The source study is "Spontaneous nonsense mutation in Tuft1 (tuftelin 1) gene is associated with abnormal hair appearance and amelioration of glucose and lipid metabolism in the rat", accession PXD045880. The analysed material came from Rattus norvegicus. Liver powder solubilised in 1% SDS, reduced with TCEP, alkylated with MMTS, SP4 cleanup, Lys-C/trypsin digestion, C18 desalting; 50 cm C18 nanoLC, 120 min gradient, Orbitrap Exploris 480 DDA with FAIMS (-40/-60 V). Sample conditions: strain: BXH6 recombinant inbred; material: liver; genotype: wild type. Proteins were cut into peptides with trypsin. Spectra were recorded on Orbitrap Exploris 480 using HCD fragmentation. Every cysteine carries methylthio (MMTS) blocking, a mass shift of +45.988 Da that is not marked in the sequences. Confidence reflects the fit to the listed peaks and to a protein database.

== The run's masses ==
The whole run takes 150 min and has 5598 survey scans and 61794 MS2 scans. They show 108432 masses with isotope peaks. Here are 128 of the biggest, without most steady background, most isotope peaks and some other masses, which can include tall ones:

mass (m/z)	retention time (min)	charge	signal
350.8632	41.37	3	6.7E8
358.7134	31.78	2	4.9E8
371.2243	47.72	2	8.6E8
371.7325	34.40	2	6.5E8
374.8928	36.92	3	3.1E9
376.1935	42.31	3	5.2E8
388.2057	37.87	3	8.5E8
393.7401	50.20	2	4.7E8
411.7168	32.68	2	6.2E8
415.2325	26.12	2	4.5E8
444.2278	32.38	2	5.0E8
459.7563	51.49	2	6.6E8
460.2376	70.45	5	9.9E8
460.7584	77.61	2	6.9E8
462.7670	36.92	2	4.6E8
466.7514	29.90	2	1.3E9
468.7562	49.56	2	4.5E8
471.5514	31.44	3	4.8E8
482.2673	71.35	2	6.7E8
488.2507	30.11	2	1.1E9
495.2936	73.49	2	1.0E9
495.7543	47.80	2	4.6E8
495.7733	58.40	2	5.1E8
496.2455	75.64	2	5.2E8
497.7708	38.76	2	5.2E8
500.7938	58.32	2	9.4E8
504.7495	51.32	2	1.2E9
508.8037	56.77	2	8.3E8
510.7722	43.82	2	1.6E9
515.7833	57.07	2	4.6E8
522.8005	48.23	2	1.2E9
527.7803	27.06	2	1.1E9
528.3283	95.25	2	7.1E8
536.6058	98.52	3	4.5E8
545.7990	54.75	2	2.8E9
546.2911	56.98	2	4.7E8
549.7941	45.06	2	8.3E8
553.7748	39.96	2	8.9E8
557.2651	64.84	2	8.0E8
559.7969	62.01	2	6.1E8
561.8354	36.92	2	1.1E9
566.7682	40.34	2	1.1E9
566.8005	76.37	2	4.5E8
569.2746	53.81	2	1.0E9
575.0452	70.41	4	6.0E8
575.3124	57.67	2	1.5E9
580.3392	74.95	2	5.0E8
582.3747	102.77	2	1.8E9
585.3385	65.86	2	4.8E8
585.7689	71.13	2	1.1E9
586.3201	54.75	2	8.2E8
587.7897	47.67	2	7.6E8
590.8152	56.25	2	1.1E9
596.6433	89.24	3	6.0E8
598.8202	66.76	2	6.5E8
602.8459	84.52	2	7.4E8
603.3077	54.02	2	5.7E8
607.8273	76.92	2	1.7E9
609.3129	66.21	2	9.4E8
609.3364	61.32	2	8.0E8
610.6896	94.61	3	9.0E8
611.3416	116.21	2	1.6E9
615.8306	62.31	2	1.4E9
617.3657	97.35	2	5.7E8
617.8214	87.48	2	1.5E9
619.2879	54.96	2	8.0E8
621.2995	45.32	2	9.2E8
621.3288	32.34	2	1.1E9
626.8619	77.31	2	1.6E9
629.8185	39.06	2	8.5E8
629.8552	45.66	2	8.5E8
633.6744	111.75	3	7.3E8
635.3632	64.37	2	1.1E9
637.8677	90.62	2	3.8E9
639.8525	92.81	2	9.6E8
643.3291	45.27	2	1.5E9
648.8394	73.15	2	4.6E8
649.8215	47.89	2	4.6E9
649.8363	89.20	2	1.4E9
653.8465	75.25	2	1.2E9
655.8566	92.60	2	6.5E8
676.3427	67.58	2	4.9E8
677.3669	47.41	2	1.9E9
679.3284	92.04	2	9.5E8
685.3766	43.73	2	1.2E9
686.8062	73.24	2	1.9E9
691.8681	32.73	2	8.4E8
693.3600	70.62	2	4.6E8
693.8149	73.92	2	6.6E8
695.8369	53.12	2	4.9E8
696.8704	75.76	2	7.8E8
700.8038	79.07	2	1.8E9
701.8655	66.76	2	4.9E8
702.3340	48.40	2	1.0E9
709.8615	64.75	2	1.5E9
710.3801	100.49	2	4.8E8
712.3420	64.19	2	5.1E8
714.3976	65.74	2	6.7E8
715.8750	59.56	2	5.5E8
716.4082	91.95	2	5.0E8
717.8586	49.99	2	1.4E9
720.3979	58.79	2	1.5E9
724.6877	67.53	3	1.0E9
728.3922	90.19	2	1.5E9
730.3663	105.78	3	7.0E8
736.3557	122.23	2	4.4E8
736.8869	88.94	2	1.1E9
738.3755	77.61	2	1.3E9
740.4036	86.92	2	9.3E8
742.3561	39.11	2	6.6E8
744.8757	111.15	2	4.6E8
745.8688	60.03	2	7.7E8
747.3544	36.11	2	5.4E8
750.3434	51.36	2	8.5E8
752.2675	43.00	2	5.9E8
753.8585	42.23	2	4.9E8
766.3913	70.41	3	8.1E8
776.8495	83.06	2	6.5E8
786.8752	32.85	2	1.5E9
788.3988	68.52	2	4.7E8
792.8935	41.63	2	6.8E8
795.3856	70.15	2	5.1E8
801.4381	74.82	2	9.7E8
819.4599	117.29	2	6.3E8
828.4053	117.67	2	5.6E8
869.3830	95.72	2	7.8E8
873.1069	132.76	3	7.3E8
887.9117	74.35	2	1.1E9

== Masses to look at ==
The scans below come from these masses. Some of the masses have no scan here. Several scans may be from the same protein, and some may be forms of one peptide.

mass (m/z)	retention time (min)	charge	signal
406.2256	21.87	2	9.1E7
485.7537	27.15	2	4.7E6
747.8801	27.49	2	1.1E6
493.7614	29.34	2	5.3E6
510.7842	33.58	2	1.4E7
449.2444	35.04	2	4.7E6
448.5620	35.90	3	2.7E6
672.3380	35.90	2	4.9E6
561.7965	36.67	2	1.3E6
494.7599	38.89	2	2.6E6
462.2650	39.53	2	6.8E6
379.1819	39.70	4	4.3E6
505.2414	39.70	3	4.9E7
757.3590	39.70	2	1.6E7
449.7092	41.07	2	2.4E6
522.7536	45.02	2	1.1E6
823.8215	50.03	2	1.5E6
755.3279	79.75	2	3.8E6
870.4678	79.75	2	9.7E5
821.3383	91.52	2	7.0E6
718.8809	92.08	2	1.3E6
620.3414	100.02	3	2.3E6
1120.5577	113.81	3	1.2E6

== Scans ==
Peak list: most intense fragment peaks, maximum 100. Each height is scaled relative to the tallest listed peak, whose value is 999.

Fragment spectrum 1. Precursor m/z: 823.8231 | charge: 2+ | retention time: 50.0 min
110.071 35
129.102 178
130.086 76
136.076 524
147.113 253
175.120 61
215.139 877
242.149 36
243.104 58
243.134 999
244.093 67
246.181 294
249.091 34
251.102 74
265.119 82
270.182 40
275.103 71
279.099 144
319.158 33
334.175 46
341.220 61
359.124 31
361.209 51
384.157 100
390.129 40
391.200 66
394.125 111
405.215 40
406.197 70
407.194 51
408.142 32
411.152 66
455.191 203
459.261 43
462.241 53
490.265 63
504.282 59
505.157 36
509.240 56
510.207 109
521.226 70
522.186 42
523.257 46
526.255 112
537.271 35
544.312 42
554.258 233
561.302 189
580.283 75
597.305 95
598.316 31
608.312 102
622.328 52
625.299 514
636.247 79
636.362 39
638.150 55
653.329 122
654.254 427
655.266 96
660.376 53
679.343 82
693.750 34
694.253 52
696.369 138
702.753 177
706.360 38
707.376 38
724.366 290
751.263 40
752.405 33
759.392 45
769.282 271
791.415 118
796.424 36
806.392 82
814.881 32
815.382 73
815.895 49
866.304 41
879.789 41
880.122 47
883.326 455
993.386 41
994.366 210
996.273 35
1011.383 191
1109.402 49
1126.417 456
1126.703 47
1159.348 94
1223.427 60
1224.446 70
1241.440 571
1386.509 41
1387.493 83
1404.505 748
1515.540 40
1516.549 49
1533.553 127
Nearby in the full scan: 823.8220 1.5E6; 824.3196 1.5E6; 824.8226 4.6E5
Suggested sequence: IEYDDQNDGSCDVK (0.99)
Source protein: Filamin B (Flnb, A0A0G2JXT8)
Explained peaks:
- 129.10: y1-H2O
- 130.09: y1-NH3
- 136.08: imm(Y)
- 147.11: y1
- 215.14: a2
- 243.13: b2
- 244.09: internal DQ
- 246.18: y2
- 251.10: internal YD-CO
- 279.10: internal YD
- 361.21: y3
- 390.13: internal EYD-H2O
- 394.13: internal YDD
- 406.20: b3
- 408.14: internal EYD
- 510.21: y4
- 521.23: b4
- 522.19: internal YDDQ
- 636.25: b5
- 654.25: y6
- 693.75: y12-H2O++
- 694.25: y12-NH3++
- 702.75: y12++
- 751.26: y7-H2O
- 769.28: y7
- 866.30: y8-NH3
- 883.33: y8
- 993.39: b8
- 994.37: y9-NH3
- 1011.38: y9
- 1109.40: y10-NH3
- 1126.42: y10
- 1223.43: y11-H2O
- 1241.44: y11
- 1386.51: y12-H2O
- 1387.49: y12-NH3
- 1404.51: y12
- 1515.54: y13-H2O
- 1516.55: y13-H2O 13C
- 1533.55: y13

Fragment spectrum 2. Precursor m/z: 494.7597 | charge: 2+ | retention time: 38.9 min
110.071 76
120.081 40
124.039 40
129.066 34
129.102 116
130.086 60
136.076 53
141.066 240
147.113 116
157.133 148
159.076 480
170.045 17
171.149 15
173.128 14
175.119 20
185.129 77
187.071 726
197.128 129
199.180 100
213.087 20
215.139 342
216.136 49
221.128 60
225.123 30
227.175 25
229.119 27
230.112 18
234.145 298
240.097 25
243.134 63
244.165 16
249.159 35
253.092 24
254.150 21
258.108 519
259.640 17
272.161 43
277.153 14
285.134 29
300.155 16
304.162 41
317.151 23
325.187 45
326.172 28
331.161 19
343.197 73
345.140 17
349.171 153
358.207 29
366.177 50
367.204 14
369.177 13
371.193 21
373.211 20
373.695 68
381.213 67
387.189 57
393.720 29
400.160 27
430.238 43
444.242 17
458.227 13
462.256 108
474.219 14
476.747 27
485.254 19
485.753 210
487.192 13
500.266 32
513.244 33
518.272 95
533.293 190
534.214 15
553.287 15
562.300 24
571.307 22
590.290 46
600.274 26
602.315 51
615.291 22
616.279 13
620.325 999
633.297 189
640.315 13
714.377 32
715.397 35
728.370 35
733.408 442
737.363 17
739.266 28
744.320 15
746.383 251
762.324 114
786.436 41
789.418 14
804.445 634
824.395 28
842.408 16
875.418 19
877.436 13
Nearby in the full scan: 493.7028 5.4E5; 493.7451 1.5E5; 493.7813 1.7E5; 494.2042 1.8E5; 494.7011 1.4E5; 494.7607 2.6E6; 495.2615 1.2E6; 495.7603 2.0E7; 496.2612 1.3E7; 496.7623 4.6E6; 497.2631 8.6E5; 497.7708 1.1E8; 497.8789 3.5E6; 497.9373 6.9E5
Suggested sequence: EILDHFSK (0.99)
Source protein: Estradiol 17-beta-dehydrogenase 2 (Hsd17b2, Q62730)
Explained peaks:
- 110.07: imm(H)
- 120.08: imm(F)
- 129.10: y1-H2O
- 130.09: y1-NH3
- 147.11: y1
- 215.14: a2
- 216.14: y2-H2O
- 225.12: b2-H2O
- 234.15: y2
- 243.13: b2
- 259.64: y4++
- 317.15: y5++
- 366.18: internal LDH
- 373.70: y6++
- 381.21: y3
- 400.16: internal DHF
- 430.24: y7++
- 485.75: prec-H2O++
- 487.19: internal DHFS
- 500.27: y4-H2O
- 513.24: internal LDHF
- 518.27: y4
- 590.29: b5-H2O
- 615.29: y5-H2O
- 633.30: y5
- 728.37: y6-H2O
- 737.36: b6-H2O
- 746.38: y6
- 824.40: b7-H2O
- 842.41: b7

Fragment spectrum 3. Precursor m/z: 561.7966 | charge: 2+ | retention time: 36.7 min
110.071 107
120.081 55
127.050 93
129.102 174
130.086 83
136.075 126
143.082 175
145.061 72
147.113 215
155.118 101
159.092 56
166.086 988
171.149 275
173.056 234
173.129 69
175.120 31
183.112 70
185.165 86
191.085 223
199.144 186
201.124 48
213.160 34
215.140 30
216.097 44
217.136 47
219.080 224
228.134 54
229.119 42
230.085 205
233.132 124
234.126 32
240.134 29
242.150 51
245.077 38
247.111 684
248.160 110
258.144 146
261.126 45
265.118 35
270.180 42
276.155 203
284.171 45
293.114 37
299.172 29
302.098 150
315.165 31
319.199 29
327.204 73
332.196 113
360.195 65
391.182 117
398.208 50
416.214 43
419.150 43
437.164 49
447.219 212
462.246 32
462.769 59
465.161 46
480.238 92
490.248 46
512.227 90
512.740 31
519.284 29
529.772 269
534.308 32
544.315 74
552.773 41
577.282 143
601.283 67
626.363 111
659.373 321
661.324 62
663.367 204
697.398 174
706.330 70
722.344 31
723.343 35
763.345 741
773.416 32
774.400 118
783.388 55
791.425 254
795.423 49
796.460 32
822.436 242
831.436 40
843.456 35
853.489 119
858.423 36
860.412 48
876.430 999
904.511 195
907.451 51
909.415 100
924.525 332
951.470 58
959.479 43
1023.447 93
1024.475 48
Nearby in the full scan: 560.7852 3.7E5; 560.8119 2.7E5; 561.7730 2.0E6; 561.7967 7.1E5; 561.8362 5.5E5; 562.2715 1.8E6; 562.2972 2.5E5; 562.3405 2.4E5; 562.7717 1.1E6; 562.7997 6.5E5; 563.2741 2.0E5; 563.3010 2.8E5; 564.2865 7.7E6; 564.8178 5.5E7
Suggested sequence: SMIQSNTLTK (0.90)
Source protein: Serine/threonine-protein kinase MRCK beta (Cdc42bpb, Q7TT49)
Explained peaks:
- 129.10: y1-H2O
- 130.09: y1-NH3
- 147.11: y1
- 191.09: a2
- 219.08: b2
- 248.16: y2
- 663.37: y6
- 773.42: y7-H2O
- 774.40: y7-NH3
- 791.43: y7
- 904.51: y8
Probably mixed in: VVAGVASALAHK, 2+, precursor 561.84. Ions: b2 199.14, b3 270.18, y2 284.17, b4 327.20, y6 626.36, y7 697.40, y9 853.49, y10 924.53

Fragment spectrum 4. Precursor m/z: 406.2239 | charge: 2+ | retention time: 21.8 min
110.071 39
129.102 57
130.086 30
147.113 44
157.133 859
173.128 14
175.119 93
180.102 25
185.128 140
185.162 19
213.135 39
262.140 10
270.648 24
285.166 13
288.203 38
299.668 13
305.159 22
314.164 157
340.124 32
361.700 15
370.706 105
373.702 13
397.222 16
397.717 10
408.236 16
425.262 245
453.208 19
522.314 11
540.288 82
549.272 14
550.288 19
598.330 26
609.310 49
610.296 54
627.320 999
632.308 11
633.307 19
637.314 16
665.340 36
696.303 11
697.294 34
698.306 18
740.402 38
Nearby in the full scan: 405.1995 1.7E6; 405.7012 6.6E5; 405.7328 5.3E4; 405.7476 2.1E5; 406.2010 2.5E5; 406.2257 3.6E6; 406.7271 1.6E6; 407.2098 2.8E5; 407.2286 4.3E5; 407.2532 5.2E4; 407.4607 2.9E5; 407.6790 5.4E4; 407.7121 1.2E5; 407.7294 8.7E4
Suggested sequence: AISDHIR (0.99)
Source protein: Malate dehydrogenase, cytoplasmic (Mdh1, O88989)
Explained peaks:
- 110.07: imm(H)
- 157.13: a2
- 175.12: y1
- 185.13: b2
- 270.65: y4++
- 288.20: y2
- 305.16: y5-H2O++
- 314.16: y5++
- 340.12: internal SDH
- 361.70: y6-H2O++
- 370.71: y6++
- 397.22: prec-H2O++
- 408.24: y3-NH3
- 425.26: y3
- 453.21: internal ISDH
- 540.29: y4
- 609.31: y5-H2O
- 610.30: y5-NH3
- 627.32: y5
- 740.40: y6

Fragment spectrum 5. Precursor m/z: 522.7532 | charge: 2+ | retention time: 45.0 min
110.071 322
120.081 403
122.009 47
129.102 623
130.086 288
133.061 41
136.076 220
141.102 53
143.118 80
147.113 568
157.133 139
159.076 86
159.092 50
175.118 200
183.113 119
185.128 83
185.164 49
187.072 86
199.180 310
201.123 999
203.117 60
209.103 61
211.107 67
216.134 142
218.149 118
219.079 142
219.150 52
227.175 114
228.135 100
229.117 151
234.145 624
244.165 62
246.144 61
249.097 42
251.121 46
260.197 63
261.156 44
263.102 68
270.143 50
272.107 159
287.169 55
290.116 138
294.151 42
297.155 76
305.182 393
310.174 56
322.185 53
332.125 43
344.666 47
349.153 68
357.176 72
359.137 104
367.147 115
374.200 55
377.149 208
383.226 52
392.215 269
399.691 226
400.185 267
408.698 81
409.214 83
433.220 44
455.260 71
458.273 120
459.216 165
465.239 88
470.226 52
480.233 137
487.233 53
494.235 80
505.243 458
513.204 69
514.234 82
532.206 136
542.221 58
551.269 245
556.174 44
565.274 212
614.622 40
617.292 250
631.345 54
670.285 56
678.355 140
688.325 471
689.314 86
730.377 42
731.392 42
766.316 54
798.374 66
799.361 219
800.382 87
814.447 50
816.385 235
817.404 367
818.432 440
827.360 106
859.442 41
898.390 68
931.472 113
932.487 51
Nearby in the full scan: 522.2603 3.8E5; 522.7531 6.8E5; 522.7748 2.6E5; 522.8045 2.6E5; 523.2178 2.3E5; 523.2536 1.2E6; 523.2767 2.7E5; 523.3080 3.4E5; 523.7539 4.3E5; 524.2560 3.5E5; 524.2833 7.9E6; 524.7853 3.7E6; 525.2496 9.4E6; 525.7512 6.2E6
Suggested sequence: DIQHAICAK (0.99)
Source protein: Estradiol 17-beta-dehydrogenase 2 (Hsd17b2, Q62730)
Explained peaks:
- 110.07: imm(H)
- 129.10: y1-H2O
- 130.09: y1-NH3
- 147.11: y1
- 201.12: a2
- 211.11: b2-H2O
- 218.15: y2
- 229.12: b2
- 322.19: internal HAI
- 344.67: y6++
- 357.18: b3
- 367.15: y3
- 400.19: y7-NH3++
- 408.70: y7++
- 465.24: y8++
- 480.23: y4
- 494.24: b4
- 514.23: prec-NH3++
- 551.27: y5
- 565.27: b5
- 678.36: b6
- 688.33: y6
- 799.36: y7-NH3
- 816.39: y7
- 827.36: b7
- 898.39: b8

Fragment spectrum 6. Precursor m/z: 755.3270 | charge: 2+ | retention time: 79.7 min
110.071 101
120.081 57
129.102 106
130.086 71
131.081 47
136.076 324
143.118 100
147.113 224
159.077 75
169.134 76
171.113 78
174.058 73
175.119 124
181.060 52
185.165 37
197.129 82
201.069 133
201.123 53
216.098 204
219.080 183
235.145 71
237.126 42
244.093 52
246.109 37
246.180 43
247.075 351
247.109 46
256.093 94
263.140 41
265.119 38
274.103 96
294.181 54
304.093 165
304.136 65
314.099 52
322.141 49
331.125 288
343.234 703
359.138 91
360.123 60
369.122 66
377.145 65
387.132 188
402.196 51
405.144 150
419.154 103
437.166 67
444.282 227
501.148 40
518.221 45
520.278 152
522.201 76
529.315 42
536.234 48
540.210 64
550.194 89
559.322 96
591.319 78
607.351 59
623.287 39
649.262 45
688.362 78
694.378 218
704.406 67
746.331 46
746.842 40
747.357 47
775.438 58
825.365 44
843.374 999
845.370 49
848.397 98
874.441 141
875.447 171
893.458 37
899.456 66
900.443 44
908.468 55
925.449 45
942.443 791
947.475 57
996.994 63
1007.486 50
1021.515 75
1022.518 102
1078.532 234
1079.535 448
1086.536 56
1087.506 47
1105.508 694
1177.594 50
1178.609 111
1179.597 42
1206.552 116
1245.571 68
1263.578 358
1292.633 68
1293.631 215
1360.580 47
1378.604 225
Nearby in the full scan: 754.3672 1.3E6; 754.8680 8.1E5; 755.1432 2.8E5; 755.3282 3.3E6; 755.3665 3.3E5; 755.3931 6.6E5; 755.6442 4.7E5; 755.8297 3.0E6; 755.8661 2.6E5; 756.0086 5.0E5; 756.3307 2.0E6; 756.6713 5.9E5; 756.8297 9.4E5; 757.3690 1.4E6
Suggested sequence: MDGTYVCSYTPVK (0.99)
Source protein: Filamin B (Flnb, A0A0G2JXT8)
Explained peaks:
- 129.10: y1-H2O
- 130.09: y1-NH3
- 131.08: internal GT-CO
- 136.08: imm(Y)
- 147.11: y1
- 159.08: internal GT
- 169.13: internal PV-CO
- 197.13: internal PV
- 219.08: a2
- 235.15: internal YV-CO
- 237.13: internal TY-CO
- 246.18: y2
- 247.08: b2
- 247.11: internal TY-H2O
- 256.09: internal DGT-H2O
- 263.14: internal YV
- 265.12: internal TY
- 274.10: internal DGT
- 304.09: b3
- 322.14: internal GTY
- 343.23: y3
- 387.13: b4-H2O
- 405.14: b4
- 437.17: internal DGTY
- 444.28: y4
- 501.15: internal CSYT
- 550.19: b5-H2O
- 607.35: y5
- 623.29: y11-H2O++
- 649.26: b6-H2O
- 694.38: y6
- 825.37: y7-H2O
- 843.37: y7
- 942.44: y8
- 1087.51: y9-H2O
- 1105.51: y9
- 1206.55: y10
- 1245.57: y11-H2O
- 1263.58: y11
- 1378.60: y12
Probably mixed in: SQDVGFWEGEVVR, 2+, precursor 754.37. Ions: y1 175.12, b2 216.10, b3 331.13, y5 559.32, y6 688.36, y7 874.44, y8 1021.52, y9 1078.53, y10 1177.59, y11 1292.63

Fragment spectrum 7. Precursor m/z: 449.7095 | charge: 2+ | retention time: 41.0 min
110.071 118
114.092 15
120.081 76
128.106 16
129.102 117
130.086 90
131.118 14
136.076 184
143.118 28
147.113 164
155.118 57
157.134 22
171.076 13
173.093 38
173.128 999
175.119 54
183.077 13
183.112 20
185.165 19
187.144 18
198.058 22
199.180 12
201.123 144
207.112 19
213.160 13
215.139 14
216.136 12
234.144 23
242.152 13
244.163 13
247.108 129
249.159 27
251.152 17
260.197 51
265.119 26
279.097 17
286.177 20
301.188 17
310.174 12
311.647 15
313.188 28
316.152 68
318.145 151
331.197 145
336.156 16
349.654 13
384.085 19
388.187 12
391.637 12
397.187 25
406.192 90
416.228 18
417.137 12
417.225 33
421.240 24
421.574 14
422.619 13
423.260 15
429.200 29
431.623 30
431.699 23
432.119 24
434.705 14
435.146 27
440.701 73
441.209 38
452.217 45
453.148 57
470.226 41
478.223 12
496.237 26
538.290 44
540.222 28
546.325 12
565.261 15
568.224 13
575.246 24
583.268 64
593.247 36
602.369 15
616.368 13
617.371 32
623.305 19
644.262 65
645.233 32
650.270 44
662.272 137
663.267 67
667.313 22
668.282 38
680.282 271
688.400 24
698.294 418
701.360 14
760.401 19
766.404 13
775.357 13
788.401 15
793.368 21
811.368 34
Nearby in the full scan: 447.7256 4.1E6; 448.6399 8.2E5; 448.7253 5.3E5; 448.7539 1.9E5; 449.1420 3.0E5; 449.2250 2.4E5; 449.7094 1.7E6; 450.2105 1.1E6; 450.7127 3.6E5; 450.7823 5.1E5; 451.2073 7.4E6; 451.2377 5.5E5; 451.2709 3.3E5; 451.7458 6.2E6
Suggested sequence: LSDMYNR (0.70)
Source protein: Klotho beta (Klb, D3Z8T6), if the peptide is right
Explained peaks:
- 136.08: imm(Y)
- 173.13: a2
- 175.12: y1
- 183.11: b2-H2O
- 201.12: b2
- 316.15: b3
- 349.65: y5++
- 440.70: prec-H2O++
- 452.22: y3
- 583.27: y4
- 680.28: y5-H2O
- 698.29: y5

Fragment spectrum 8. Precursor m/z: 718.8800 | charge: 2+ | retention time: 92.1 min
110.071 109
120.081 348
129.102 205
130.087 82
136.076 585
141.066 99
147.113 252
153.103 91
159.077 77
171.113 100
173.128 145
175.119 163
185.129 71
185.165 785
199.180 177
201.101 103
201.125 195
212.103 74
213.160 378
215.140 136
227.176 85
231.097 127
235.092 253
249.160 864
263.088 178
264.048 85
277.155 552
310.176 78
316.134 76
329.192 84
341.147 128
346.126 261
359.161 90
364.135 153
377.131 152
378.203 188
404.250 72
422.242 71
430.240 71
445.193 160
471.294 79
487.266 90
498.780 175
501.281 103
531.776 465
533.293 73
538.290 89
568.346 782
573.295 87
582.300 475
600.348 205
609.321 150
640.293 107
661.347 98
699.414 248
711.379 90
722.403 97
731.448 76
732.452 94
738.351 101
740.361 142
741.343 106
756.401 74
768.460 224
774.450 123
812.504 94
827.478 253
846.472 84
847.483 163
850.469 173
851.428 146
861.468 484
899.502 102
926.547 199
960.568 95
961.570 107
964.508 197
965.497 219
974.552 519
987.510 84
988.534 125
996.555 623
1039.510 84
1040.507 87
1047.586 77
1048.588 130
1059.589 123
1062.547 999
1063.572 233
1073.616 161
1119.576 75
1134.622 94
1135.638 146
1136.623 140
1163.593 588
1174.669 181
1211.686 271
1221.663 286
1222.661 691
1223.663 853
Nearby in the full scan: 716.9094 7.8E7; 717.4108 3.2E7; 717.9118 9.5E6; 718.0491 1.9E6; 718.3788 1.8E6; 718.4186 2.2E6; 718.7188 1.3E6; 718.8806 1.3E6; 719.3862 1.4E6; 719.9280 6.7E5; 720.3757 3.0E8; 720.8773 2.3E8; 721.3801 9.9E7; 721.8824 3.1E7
Suggested sequence: CLTVLSLQESGLK (0.90)
Source protein: Filamin B (Flnb, A0A0G2JXT8)
Explained peaks:
- 129.10: y1-H2O
- 130.09: y1-NH3
- 147.11: y1
- 235.09: a2
- 263.09: b2
- 346.13: b3-H2O
- 364.14: b3
- 404.25: y4
- 445.19: b4-H2O
- 533.29: y5
- 661.35: y6
- 861.47: y8
- 974.55: y9
- 1073.62: y10
- 1174.67: y11

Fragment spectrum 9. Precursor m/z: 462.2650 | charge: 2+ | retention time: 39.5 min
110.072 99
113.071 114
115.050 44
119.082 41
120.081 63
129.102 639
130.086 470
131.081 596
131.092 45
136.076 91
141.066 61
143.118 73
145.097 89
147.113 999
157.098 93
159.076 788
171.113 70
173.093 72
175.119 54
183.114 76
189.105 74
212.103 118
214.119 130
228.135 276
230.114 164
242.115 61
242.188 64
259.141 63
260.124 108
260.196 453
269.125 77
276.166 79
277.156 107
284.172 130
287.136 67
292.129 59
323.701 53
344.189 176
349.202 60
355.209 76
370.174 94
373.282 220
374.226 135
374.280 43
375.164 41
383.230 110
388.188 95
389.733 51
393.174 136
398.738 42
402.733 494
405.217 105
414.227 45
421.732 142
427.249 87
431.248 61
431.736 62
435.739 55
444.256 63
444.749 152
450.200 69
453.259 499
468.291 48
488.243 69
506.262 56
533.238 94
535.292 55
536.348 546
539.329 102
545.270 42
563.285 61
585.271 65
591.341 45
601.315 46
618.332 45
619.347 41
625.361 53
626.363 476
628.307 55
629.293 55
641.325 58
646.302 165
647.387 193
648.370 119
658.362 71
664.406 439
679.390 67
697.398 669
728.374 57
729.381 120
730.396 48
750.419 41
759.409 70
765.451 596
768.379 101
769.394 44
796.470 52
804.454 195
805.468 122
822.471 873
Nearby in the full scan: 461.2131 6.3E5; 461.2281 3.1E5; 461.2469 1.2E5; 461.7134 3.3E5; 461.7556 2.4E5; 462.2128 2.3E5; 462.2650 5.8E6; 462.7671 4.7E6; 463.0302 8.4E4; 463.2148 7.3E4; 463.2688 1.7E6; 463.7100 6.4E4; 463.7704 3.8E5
Suggested sequence: TGTQYLLK (0.99)
Source protein: Serpin B6 (Serpinb6a, A0ABK0LM84)
Explained peaks:
- 129.10: y1-H2O
- 130.09: y1-NH3
- 131.08: a2
- 136.08: imm(Y)
- 141.07: b2-H2O
- 147.11: y1
- 159.08: b2
- 212.10: internal TQ-H2O
- 230.11: internal TQ
- 242.12: b3-H2O
- 242.19: y2-H2O
- 260.12: b3
- 260.20: y2
- 269.13: internal GTQ-H2O
- 277.16: internal YL
- 287.14: internal GTQ
- 292.13: internal QY
- 370.17: b4-H2O
- 373.28: y3
- 374.23: y6-H2O++
- 375.16: internal TQY-H2O
- 383.23: y6++
- 388.19: b4
- 393.17: internal TQY
- 402.73: y7-H2O++
- 450.20: internal GTQY
- 453.26: prec-H2O++
- 506.26: internal TQYL
- 533.24: b5-H2O
- 536.35: y4
- 664.41: y5
- 759.41: b7-H2O
- 765.45: y6
- 804.45: y7-H2O
- 822.47: y7

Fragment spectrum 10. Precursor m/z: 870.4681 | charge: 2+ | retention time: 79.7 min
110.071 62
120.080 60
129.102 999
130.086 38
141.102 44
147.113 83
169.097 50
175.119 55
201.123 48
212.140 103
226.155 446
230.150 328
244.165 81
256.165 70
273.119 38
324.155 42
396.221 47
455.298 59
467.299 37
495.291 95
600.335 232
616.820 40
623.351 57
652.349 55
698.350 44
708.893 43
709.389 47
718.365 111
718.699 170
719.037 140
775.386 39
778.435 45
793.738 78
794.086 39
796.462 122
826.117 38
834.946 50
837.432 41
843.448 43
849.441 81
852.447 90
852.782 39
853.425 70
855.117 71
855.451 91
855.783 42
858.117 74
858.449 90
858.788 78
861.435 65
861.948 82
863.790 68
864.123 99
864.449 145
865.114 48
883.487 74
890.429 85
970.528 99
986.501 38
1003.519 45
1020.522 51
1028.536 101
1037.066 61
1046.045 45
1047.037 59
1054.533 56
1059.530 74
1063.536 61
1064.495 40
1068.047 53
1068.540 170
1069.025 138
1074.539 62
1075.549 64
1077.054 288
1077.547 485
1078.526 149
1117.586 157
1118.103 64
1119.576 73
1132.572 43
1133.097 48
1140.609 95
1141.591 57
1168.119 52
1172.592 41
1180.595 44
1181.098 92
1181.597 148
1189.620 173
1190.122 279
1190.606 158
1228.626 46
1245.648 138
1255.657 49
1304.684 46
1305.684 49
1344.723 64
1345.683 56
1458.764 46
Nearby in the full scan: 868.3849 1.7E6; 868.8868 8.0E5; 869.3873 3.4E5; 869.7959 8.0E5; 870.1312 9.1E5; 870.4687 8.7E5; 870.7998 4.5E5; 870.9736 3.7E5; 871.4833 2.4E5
Suggested sequence: APLNVQFSSPVPGEAVK (0.99)
Source protein: Filamin B (Flnb, A0A0G2JXT8)
Explained peaks:
- 120.08: imm(F)
- 129.10: y1-H2O
- 130.09: y1-NH3
- 141.10: a2
- 147.11: y1
- 169.10: b2
- 396.22: b4
- 467.30: a5
- 495.29: b5
- 600.34: y6
- 623.35: b6
- 778.44: y8-H2O
- 796.46: y8
- 834.95: y16++
- 861.95: prec-NH3++
- 883.49: y9
- 970.53: y10
- 1117.59: y11
- 1140.61: b11
- 1228.63: y12-NH3
- 1245.65: y12
- 1344.72: y13
- 1458.76: y14

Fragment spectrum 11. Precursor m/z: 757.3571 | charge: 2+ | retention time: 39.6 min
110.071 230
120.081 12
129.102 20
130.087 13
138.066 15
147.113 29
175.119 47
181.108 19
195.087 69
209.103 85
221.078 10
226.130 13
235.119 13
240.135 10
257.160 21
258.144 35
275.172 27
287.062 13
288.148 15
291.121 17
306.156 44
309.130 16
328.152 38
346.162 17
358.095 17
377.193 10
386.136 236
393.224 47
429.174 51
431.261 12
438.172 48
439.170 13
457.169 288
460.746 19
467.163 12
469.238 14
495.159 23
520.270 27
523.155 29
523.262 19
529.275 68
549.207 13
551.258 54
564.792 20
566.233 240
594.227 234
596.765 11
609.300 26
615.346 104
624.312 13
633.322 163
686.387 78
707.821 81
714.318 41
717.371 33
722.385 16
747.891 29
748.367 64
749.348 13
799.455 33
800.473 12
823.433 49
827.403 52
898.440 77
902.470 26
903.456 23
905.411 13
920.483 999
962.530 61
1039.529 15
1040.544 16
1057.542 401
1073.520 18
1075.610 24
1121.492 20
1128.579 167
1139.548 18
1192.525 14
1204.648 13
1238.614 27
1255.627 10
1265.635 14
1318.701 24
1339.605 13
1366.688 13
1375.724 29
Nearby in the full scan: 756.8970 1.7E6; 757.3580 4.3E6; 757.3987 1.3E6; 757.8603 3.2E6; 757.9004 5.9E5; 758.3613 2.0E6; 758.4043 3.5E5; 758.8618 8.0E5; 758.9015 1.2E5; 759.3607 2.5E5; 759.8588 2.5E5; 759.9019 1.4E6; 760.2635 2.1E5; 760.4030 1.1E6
Suggested sequence: VCHAHPTLSEAFR (0.99)
Source protein: Dihydrolipoyl dehydrogenase, mitochondrial (Dld, Q6P6R2)
Explained peaks:
- 110.07: imm(H)
- 120.08: imm(F)
- 175.12: y1
- 181.11: internal HA-CO
- 209.10: internal HA
- 221.08: a2
- 235.12: internal HP
- 287.06: internal CH
- 306.16: internal AHP
- 346.16: internal HAH
- 386.14: b3
- 393.22: y3
- 429.17: a4
- 457.17: b4
- 460.75: y8++
- 495.16: internal CHAH
- 520.27: y9-H2O++
- 529.28: y9++
- 564.79: y10++
- 566.23: a5
- 594.23: b5
- 596.77: b11++
- 609.30: y5
- 624.31: y11-H2O++
- 633.32: y11++
- 707.82: y12++
- 722.39: y6
- 823.43: y7
- 902.47: y8-H2O
- 903.46: y8-NH3
- 905.41: b8
- 920.48: y8
- 1039.53: y9-H2O
- 1057.54: y9
- 1121.49: b10
- 1128.58: y10
- 1192.53: b11
- 1265.64: y11
Probably mixed in: HGNEIYIAPSGVQK, 2+, precursor 756.90. Ions: y1 147.11, b2 195.09, y2 275.17, b3 309.13, y4 431.26, b4 438.17, b5 551.26, y6 615.35, y7 686.39, b6 714.32, b7 827.40, b8 898.44, y9 962.53, y10 1075.61, b11 1139.55, b12 1238.61, y12 1318.70, y13 1375.72

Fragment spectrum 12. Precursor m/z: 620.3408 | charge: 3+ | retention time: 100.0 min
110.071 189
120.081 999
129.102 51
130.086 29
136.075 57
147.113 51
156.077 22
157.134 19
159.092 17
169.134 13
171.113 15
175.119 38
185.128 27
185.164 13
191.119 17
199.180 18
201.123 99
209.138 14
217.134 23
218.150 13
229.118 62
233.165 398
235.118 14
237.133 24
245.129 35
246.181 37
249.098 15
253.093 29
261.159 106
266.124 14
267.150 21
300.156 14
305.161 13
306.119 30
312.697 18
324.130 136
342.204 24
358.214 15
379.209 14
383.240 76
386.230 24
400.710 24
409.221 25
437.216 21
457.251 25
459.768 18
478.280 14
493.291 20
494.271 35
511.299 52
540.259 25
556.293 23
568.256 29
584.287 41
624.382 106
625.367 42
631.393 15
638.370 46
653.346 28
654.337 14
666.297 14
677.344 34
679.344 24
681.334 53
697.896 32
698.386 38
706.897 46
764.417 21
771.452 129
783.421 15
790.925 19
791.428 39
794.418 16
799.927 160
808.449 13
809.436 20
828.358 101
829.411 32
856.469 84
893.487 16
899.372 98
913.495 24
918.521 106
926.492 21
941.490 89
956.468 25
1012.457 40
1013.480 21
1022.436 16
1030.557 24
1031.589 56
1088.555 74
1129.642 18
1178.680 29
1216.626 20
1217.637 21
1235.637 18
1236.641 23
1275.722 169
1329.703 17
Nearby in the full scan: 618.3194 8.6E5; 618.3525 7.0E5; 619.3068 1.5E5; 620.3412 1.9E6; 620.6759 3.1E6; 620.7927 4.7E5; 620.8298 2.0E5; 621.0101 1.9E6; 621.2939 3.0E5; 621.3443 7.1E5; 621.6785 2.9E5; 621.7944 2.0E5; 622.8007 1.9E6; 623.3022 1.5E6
Suggested sequence: FLADHPFLFFIQHVK (0.99)
Source protein: Serpin B6 (Serpinb6a, A0ABK0LM84)
Explained peaks:
- 110.07: imm(H)
- 120.08: imm(F)
- 129.10: y1-H2O
- 130.09: y1-NH3
- 147.11: y1
- 157.13: internal LA-CO
- 185.13: internal LA
- 209.14: internal HV-CO
- 217.13: internal PF-CO
- 233.17: a2
- 235.12: internal HP
- 237.13: internal HV
- 245.13: internal PF
- 246.18: y2
- 253.09: internal DH
- 261.16: b2
- 266.12: internal QH
- 300.16: internal LAD
- 312.70: y5++
- 324.13: internal ADH
- 358.21: internal PFL
- 379.21: internal IQH
- 383.24: y3
- 386.23: y6++
- 437.22: internal LADH
- 459.77: y7++
- 478.28: internal IQHV
- 493.29: y4-H2O
- 494.27: y4-NH3
- 511.30: y4
- 556.29: a5
- 584.29: b5
- 624.38: y5
- 638.37: y10++
- 653.35: a6
- 681.33: b6
- 698.39: y11-NH3++
- 706.90: y11++
- 764.42: y12++
- 771.45: y6
- 790.93: y13-H2O++
- 799.93: y13++
- 856.47: y14++
- 913.50: a8
- 918.52: y7
- 941.49: b8
- 1031.59: y8
- 1088.56: b9
- 1178.68: y9
- 1235.64: b10
- 1236.64: b10 13C
- 1275.72: y10
Probably mixed in: DIIACGFDVNK, 2+, precursor 620.79. Ions: b2 229.12, b3 342.20, y6 679.34, y8 899.37, y9 1012.46

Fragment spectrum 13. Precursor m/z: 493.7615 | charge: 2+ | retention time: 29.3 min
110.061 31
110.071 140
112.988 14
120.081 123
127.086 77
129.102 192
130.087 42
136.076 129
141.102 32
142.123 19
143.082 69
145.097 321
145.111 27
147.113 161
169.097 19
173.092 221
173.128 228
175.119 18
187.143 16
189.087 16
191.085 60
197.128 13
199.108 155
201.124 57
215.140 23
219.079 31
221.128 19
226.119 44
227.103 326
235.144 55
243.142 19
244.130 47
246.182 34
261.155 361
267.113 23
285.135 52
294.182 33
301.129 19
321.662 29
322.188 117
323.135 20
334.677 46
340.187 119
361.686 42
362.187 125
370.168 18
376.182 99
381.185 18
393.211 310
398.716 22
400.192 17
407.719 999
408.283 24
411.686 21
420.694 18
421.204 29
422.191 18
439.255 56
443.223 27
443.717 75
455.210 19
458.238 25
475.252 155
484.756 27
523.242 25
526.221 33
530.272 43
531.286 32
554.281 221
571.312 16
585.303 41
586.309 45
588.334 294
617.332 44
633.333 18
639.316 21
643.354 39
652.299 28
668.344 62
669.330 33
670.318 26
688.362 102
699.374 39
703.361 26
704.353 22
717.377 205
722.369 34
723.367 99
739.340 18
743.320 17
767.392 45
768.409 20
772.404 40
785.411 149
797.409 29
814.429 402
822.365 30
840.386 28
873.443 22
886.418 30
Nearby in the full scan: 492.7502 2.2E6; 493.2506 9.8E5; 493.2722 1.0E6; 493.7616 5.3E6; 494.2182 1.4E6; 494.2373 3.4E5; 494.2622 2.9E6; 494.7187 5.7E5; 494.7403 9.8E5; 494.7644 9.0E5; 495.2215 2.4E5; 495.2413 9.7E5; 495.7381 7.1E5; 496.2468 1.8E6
Suggested sequence: ATPEIVDNK (0.99)
Source protein: Filamin B (Flnb, A0A0G2JXT8)
Explained peaks:
- 129.10: y1-H2O
- 130.09: y1-NH3
- 145.10: a2
- 147.11: y1
- 173.09: b2
- 199.11: internal TP
- 227.10: internal PE
- 244.13: y2-NH3
- 261.16: y2
- 340.19: internal PEI
- 376.18: y3
- 398.72: y7-H2O++
- 407.72: y7++
- 439.26: internal PEIV
- 458.24: y8++
- 475.25: y4
- 484.76: prec-H2O++
- 554.28: internal PEIVD
- 571.31: y5-NH3
- 588.33: y5
- 717.38: y6
- 797.41: y7-NH3
- 814.43: y7

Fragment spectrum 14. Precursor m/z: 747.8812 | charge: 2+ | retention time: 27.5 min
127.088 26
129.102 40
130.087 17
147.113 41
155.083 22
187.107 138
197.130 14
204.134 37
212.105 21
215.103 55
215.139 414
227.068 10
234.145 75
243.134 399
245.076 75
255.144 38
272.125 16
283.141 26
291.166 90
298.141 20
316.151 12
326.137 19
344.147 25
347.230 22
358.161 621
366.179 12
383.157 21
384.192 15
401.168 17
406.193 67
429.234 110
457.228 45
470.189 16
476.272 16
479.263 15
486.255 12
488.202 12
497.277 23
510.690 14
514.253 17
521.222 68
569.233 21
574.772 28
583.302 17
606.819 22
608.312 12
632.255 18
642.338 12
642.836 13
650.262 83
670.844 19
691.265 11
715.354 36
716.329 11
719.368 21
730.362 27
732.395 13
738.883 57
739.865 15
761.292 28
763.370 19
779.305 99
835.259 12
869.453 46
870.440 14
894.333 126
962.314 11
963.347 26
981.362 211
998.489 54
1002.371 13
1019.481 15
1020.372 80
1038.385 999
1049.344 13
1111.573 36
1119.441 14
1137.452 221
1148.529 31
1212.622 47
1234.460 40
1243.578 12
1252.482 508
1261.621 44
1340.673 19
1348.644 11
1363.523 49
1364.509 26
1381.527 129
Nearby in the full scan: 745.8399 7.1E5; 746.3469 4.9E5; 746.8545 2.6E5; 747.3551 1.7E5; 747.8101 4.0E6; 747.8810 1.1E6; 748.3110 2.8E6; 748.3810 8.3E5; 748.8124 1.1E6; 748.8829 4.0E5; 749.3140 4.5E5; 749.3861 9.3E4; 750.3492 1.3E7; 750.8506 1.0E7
Suggested sequence: GPGATLEHQQEISK (0.90)
Source protein: Serine/threonine-protein kinase MRCK beta (Cdc42bpb, Q7TT49)
Explained peaks:
- 127.09: a2
- 129.10: y1-H2O
- 130.09: y1-NH3
- 147.11: y1
- 155.08: b2
- 212.11: b3
- 234.15: y2
- 255.14: a4
- 283.14: b4
- 347.23: y3
- 366.18: b5-H2O
- 384.19: b5
- 476.27: y4
- 479.26: b6-H2O
- 497.28: b6
- 574.77: b11++
- 606.82: y10++
- 608.31: b7-H2O
- 642.34: y11++
- 642.84: y11++ 13C
- 670.84: y12++
- 715.35: y6-NH3
- 719.37: y13++
- 732.40: y6
- 738.88: prec-H2O++
- 763.37: b8
- 869.45: y7
- 998.49: y8
- 1019.48: b10
- 1111.57: y9
- 1148.53: b11
- 1212.62: y10
- 1261.62: b12
- 1340.67: y12
- 1348.64: b13
Probably mixed in: IEDVGSDEEDDSGK, 2+, precursor 747.81. Ions: y2 204.13, b2 243.13, y3 291.17, b3 358.16, y4 406.19, b4 457.23, b5 514.25, y5 521.22, y6 650.26, y7 779.31, y8 894.33, y9 981.36, y10 1038.39, y11 1137.45, y12 1252.48, y13 1381.53

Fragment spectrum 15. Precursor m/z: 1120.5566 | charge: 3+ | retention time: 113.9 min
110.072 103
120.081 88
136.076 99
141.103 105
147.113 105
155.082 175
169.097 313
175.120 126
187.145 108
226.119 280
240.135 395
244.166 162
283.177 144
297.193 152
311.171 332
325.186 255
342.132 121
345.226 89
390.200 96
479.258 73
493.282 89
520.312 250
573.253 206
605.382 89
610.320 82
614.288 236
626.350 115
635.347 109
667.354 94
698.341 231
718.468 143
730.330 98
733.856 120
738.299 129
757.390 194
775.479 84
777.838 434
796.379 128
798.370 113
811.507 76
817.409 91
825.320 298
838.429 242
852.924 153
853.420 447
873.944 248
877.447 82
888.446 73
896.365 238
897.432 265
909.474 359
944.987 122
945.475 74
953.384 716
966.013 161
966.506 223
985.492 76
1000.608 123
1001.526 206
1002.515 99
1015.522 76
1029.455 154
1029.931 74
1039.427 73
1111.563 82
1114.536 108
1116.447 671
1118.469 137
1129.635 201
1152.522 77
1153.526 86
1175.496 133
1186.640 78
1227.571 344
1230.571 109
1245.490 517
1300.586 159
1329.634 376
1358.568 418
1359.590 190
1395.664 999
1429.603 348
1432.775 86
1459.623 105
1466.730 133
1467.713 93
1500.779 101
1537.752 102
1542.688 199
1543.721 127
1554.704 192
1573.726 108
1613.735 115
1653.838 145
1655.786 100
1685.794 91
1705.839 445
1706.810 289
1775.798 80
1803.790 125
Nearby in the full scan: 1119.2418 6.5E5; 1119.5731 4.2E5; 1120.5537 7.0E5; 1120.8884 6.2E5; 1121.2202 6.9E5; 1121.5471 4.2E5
Suggested sequence: ILGAHILGPGAGEM[+15.9949]VNEAALALEYGASCEDVAR (0.90)
Source protein: Dihydrolipoyl dehydrogenase, mitochondrial (Dld, Q6P6R2)
Explained peaks:
- 110.07: imm(H)
- 136.08: imm(Y)
- 175.12: y1
- 226.12: internal PGA
- 325.19: internal LGPG
- 345.23: y3
- 520.31: b12-H2O++
- 605.38: b6
- 667.35: b14++
- 718.47: b7
- 738.30: y6
- 775.48: b8
- 798.37: y15-H2O++
- 825.32: y7
- 838.43: b17++
- 873.94: b18++
- 896.37: y8
- 909.47: b19++
- 953.38: y9
- 966.01: b20++
- 966.51: b20++ 13C
- 1000.61: b11
- 1001.53: b21++
- 1114.54: prec-H2O+++
- 1116.45: y10
- 1186.64: b13
- 1245.49: y11
- 1358.57: y12
- 1429.60: y13
- 1432.78: b15
- 1542.69: y14
- 1613.74: y15

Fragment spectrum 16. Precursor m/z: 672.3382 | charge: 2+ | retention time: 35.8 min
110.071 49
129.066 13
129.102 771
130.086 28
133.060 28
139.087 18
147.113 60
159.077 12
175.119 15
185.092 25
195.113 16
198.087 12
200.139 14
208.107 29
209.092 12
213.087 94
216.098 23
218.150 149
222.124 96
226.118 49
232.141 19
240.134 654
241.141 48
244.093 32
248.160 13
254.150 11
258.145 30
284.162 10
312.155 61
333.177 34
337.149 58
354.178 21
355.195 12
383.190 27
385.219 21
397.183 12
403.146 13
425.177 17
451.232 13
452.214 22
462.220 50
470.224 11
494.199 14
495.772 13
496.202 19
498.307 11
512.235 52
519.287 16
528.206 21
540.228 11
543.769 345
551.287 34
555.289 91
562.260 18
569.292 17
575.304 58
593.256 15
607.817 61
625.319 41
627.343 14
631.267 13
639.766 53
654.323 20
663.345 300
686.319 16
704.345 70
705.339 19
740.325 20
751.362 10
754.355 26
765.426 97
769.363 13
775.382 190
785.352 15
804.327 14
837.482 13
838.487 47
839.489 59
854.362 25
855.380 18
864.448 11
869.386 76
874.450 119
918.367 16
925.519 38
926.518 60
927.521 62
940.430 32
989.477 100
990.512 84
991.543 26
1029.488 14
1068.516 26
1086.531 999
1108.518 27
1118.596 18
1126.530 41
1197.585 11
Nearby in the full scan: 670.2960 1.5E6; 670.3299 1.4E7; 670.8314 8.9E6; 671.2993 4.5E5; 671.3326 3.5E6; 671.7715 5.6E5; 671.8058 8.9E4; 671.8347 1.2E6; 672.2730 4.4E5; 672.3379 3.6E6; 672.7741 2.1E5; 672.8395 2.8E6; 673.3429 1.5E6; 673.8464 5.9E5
Suggested sequence: EKPDVAEIEDAK (0.99)
Source protein: High mobility group nucleosome-binding domain-containing protein 5 (Hmgn5, B4F777)
Explained peaks:
- 129.10: y1-H2O
- 130.09: y1-NH3
- 147.11: y1
- 185.09: internal PD-CO
- 200.14: y2-H2O
- 213.09: internal PD
- 218.15: y2
- 240.13: b2-H2O
- 258.15: b2
- 312.16: b6-NH3++
- 333.18: y3
- 355.20: b3
- 383.19: internal PDVA
- 452.21: b4-H2O
- 462.22: y4
- 470.22: b4
- 512.24: internal PDVAE
- 543.77: y10++
- 551.29: b5-H2O
- 569.29: b5
- 575.30: y5
- 607.82: y11++
- 625.32: internal PDVAEI
- 704.35: y6
- 751.36: b7-H2O
- 775.38: y7
- 864.45: b8-H2O
- 874.45: y8
- 989.48: y9
- 1068.52: y10-H2O
- 1086.53: y10
- 1108.52: b10-H2O
- 1126.53: b10

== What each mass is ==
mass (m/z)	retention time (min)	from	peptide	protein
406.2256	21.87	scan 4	AISDHIR	Mdh1
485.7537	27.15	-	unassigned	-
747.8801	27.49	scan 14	GPGATLEHQQEISK	Cdc42bpb
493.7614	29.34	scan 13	ATPEIVDNK	Flnb
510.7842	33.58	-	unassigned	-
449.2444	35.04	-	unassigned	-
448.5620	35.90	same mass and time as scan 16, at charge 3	EKPDVAEIEDAK	Hmgn5
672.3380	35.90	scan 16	EKPDVAEIEDAK	Hmgn5
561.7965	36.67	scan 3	SMIQSNTLTK	Cdc42bpb
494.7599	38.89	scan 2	EILDHFSK	Hsd17b2
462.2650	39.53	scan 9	TGTQYLLK	Serpinb6a
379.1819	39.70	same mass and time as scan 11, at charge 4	VCHAHPTLSEAFR	Dld
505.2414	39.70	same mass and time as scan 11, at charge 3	VCHAHPTLSEAFR	Dld
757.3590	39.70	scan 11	VCHAHPTLSEAFR	Dld
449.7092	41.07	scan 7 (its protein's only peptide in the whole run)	LSDMYNR (uncertain)	Klb, if the peptide is right (rests on one peptide)
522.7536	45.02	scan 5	DIQHAICAK	Hsd17b2
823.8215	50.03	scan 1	IEYDDQNDGSCDVK	Flnb
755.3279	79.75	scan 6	MDGTYVCSYTPVK	Flnb
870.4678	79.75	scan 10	APLNVQFSSPVPGEAVK	Flnb
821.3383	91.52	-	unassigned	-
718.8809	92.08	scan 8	CLTVLSLQESGLK	Flnb
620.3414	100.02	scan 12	FLADHPFLFFIQHVK	Serpinb6a
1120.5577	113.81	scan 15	ILGAHILGPGAGEM[+15.9949]VNEAALALEYGASCEDVAR	Dld

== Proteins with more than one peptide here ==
- Scans 1, 6, 8, 10 and 13: 5 peptides of Filamin B (Flnb, A0A0G2JXT8). These scans cover residues 594-607, 700-712, 878-894, 1772-1780 and 2289-2301 of its 2602 residues.
- Scans 2 and 5: 2 peptides of Estradiol 17-beta-dehydrogenase 2 (Hsd17b2, Q62730). These scans cover residues 283-290 and 325-333 of its 381 residues.
- Scans 3 and 14: 2 peptides of Serine/threonine-protein kinase MRCK beta (Cdc42bpb, Q7TT49). These scans cover residues 417-426 and 672-685 of its 1713 residues.
- Scans 9 and 12: 2 peptides of Serpin B6 (Serpinb6a, A0ABK0LM84). These scans cover residues 148-155 and 416-430 of its 443 residues.
- Scans 11 and 15: 2 peptides of Dihydrolipoyl dehydrogenase, mitochondrial (Dld, Q6P6R2). These scans cover residues 450-495 of its 509 residues.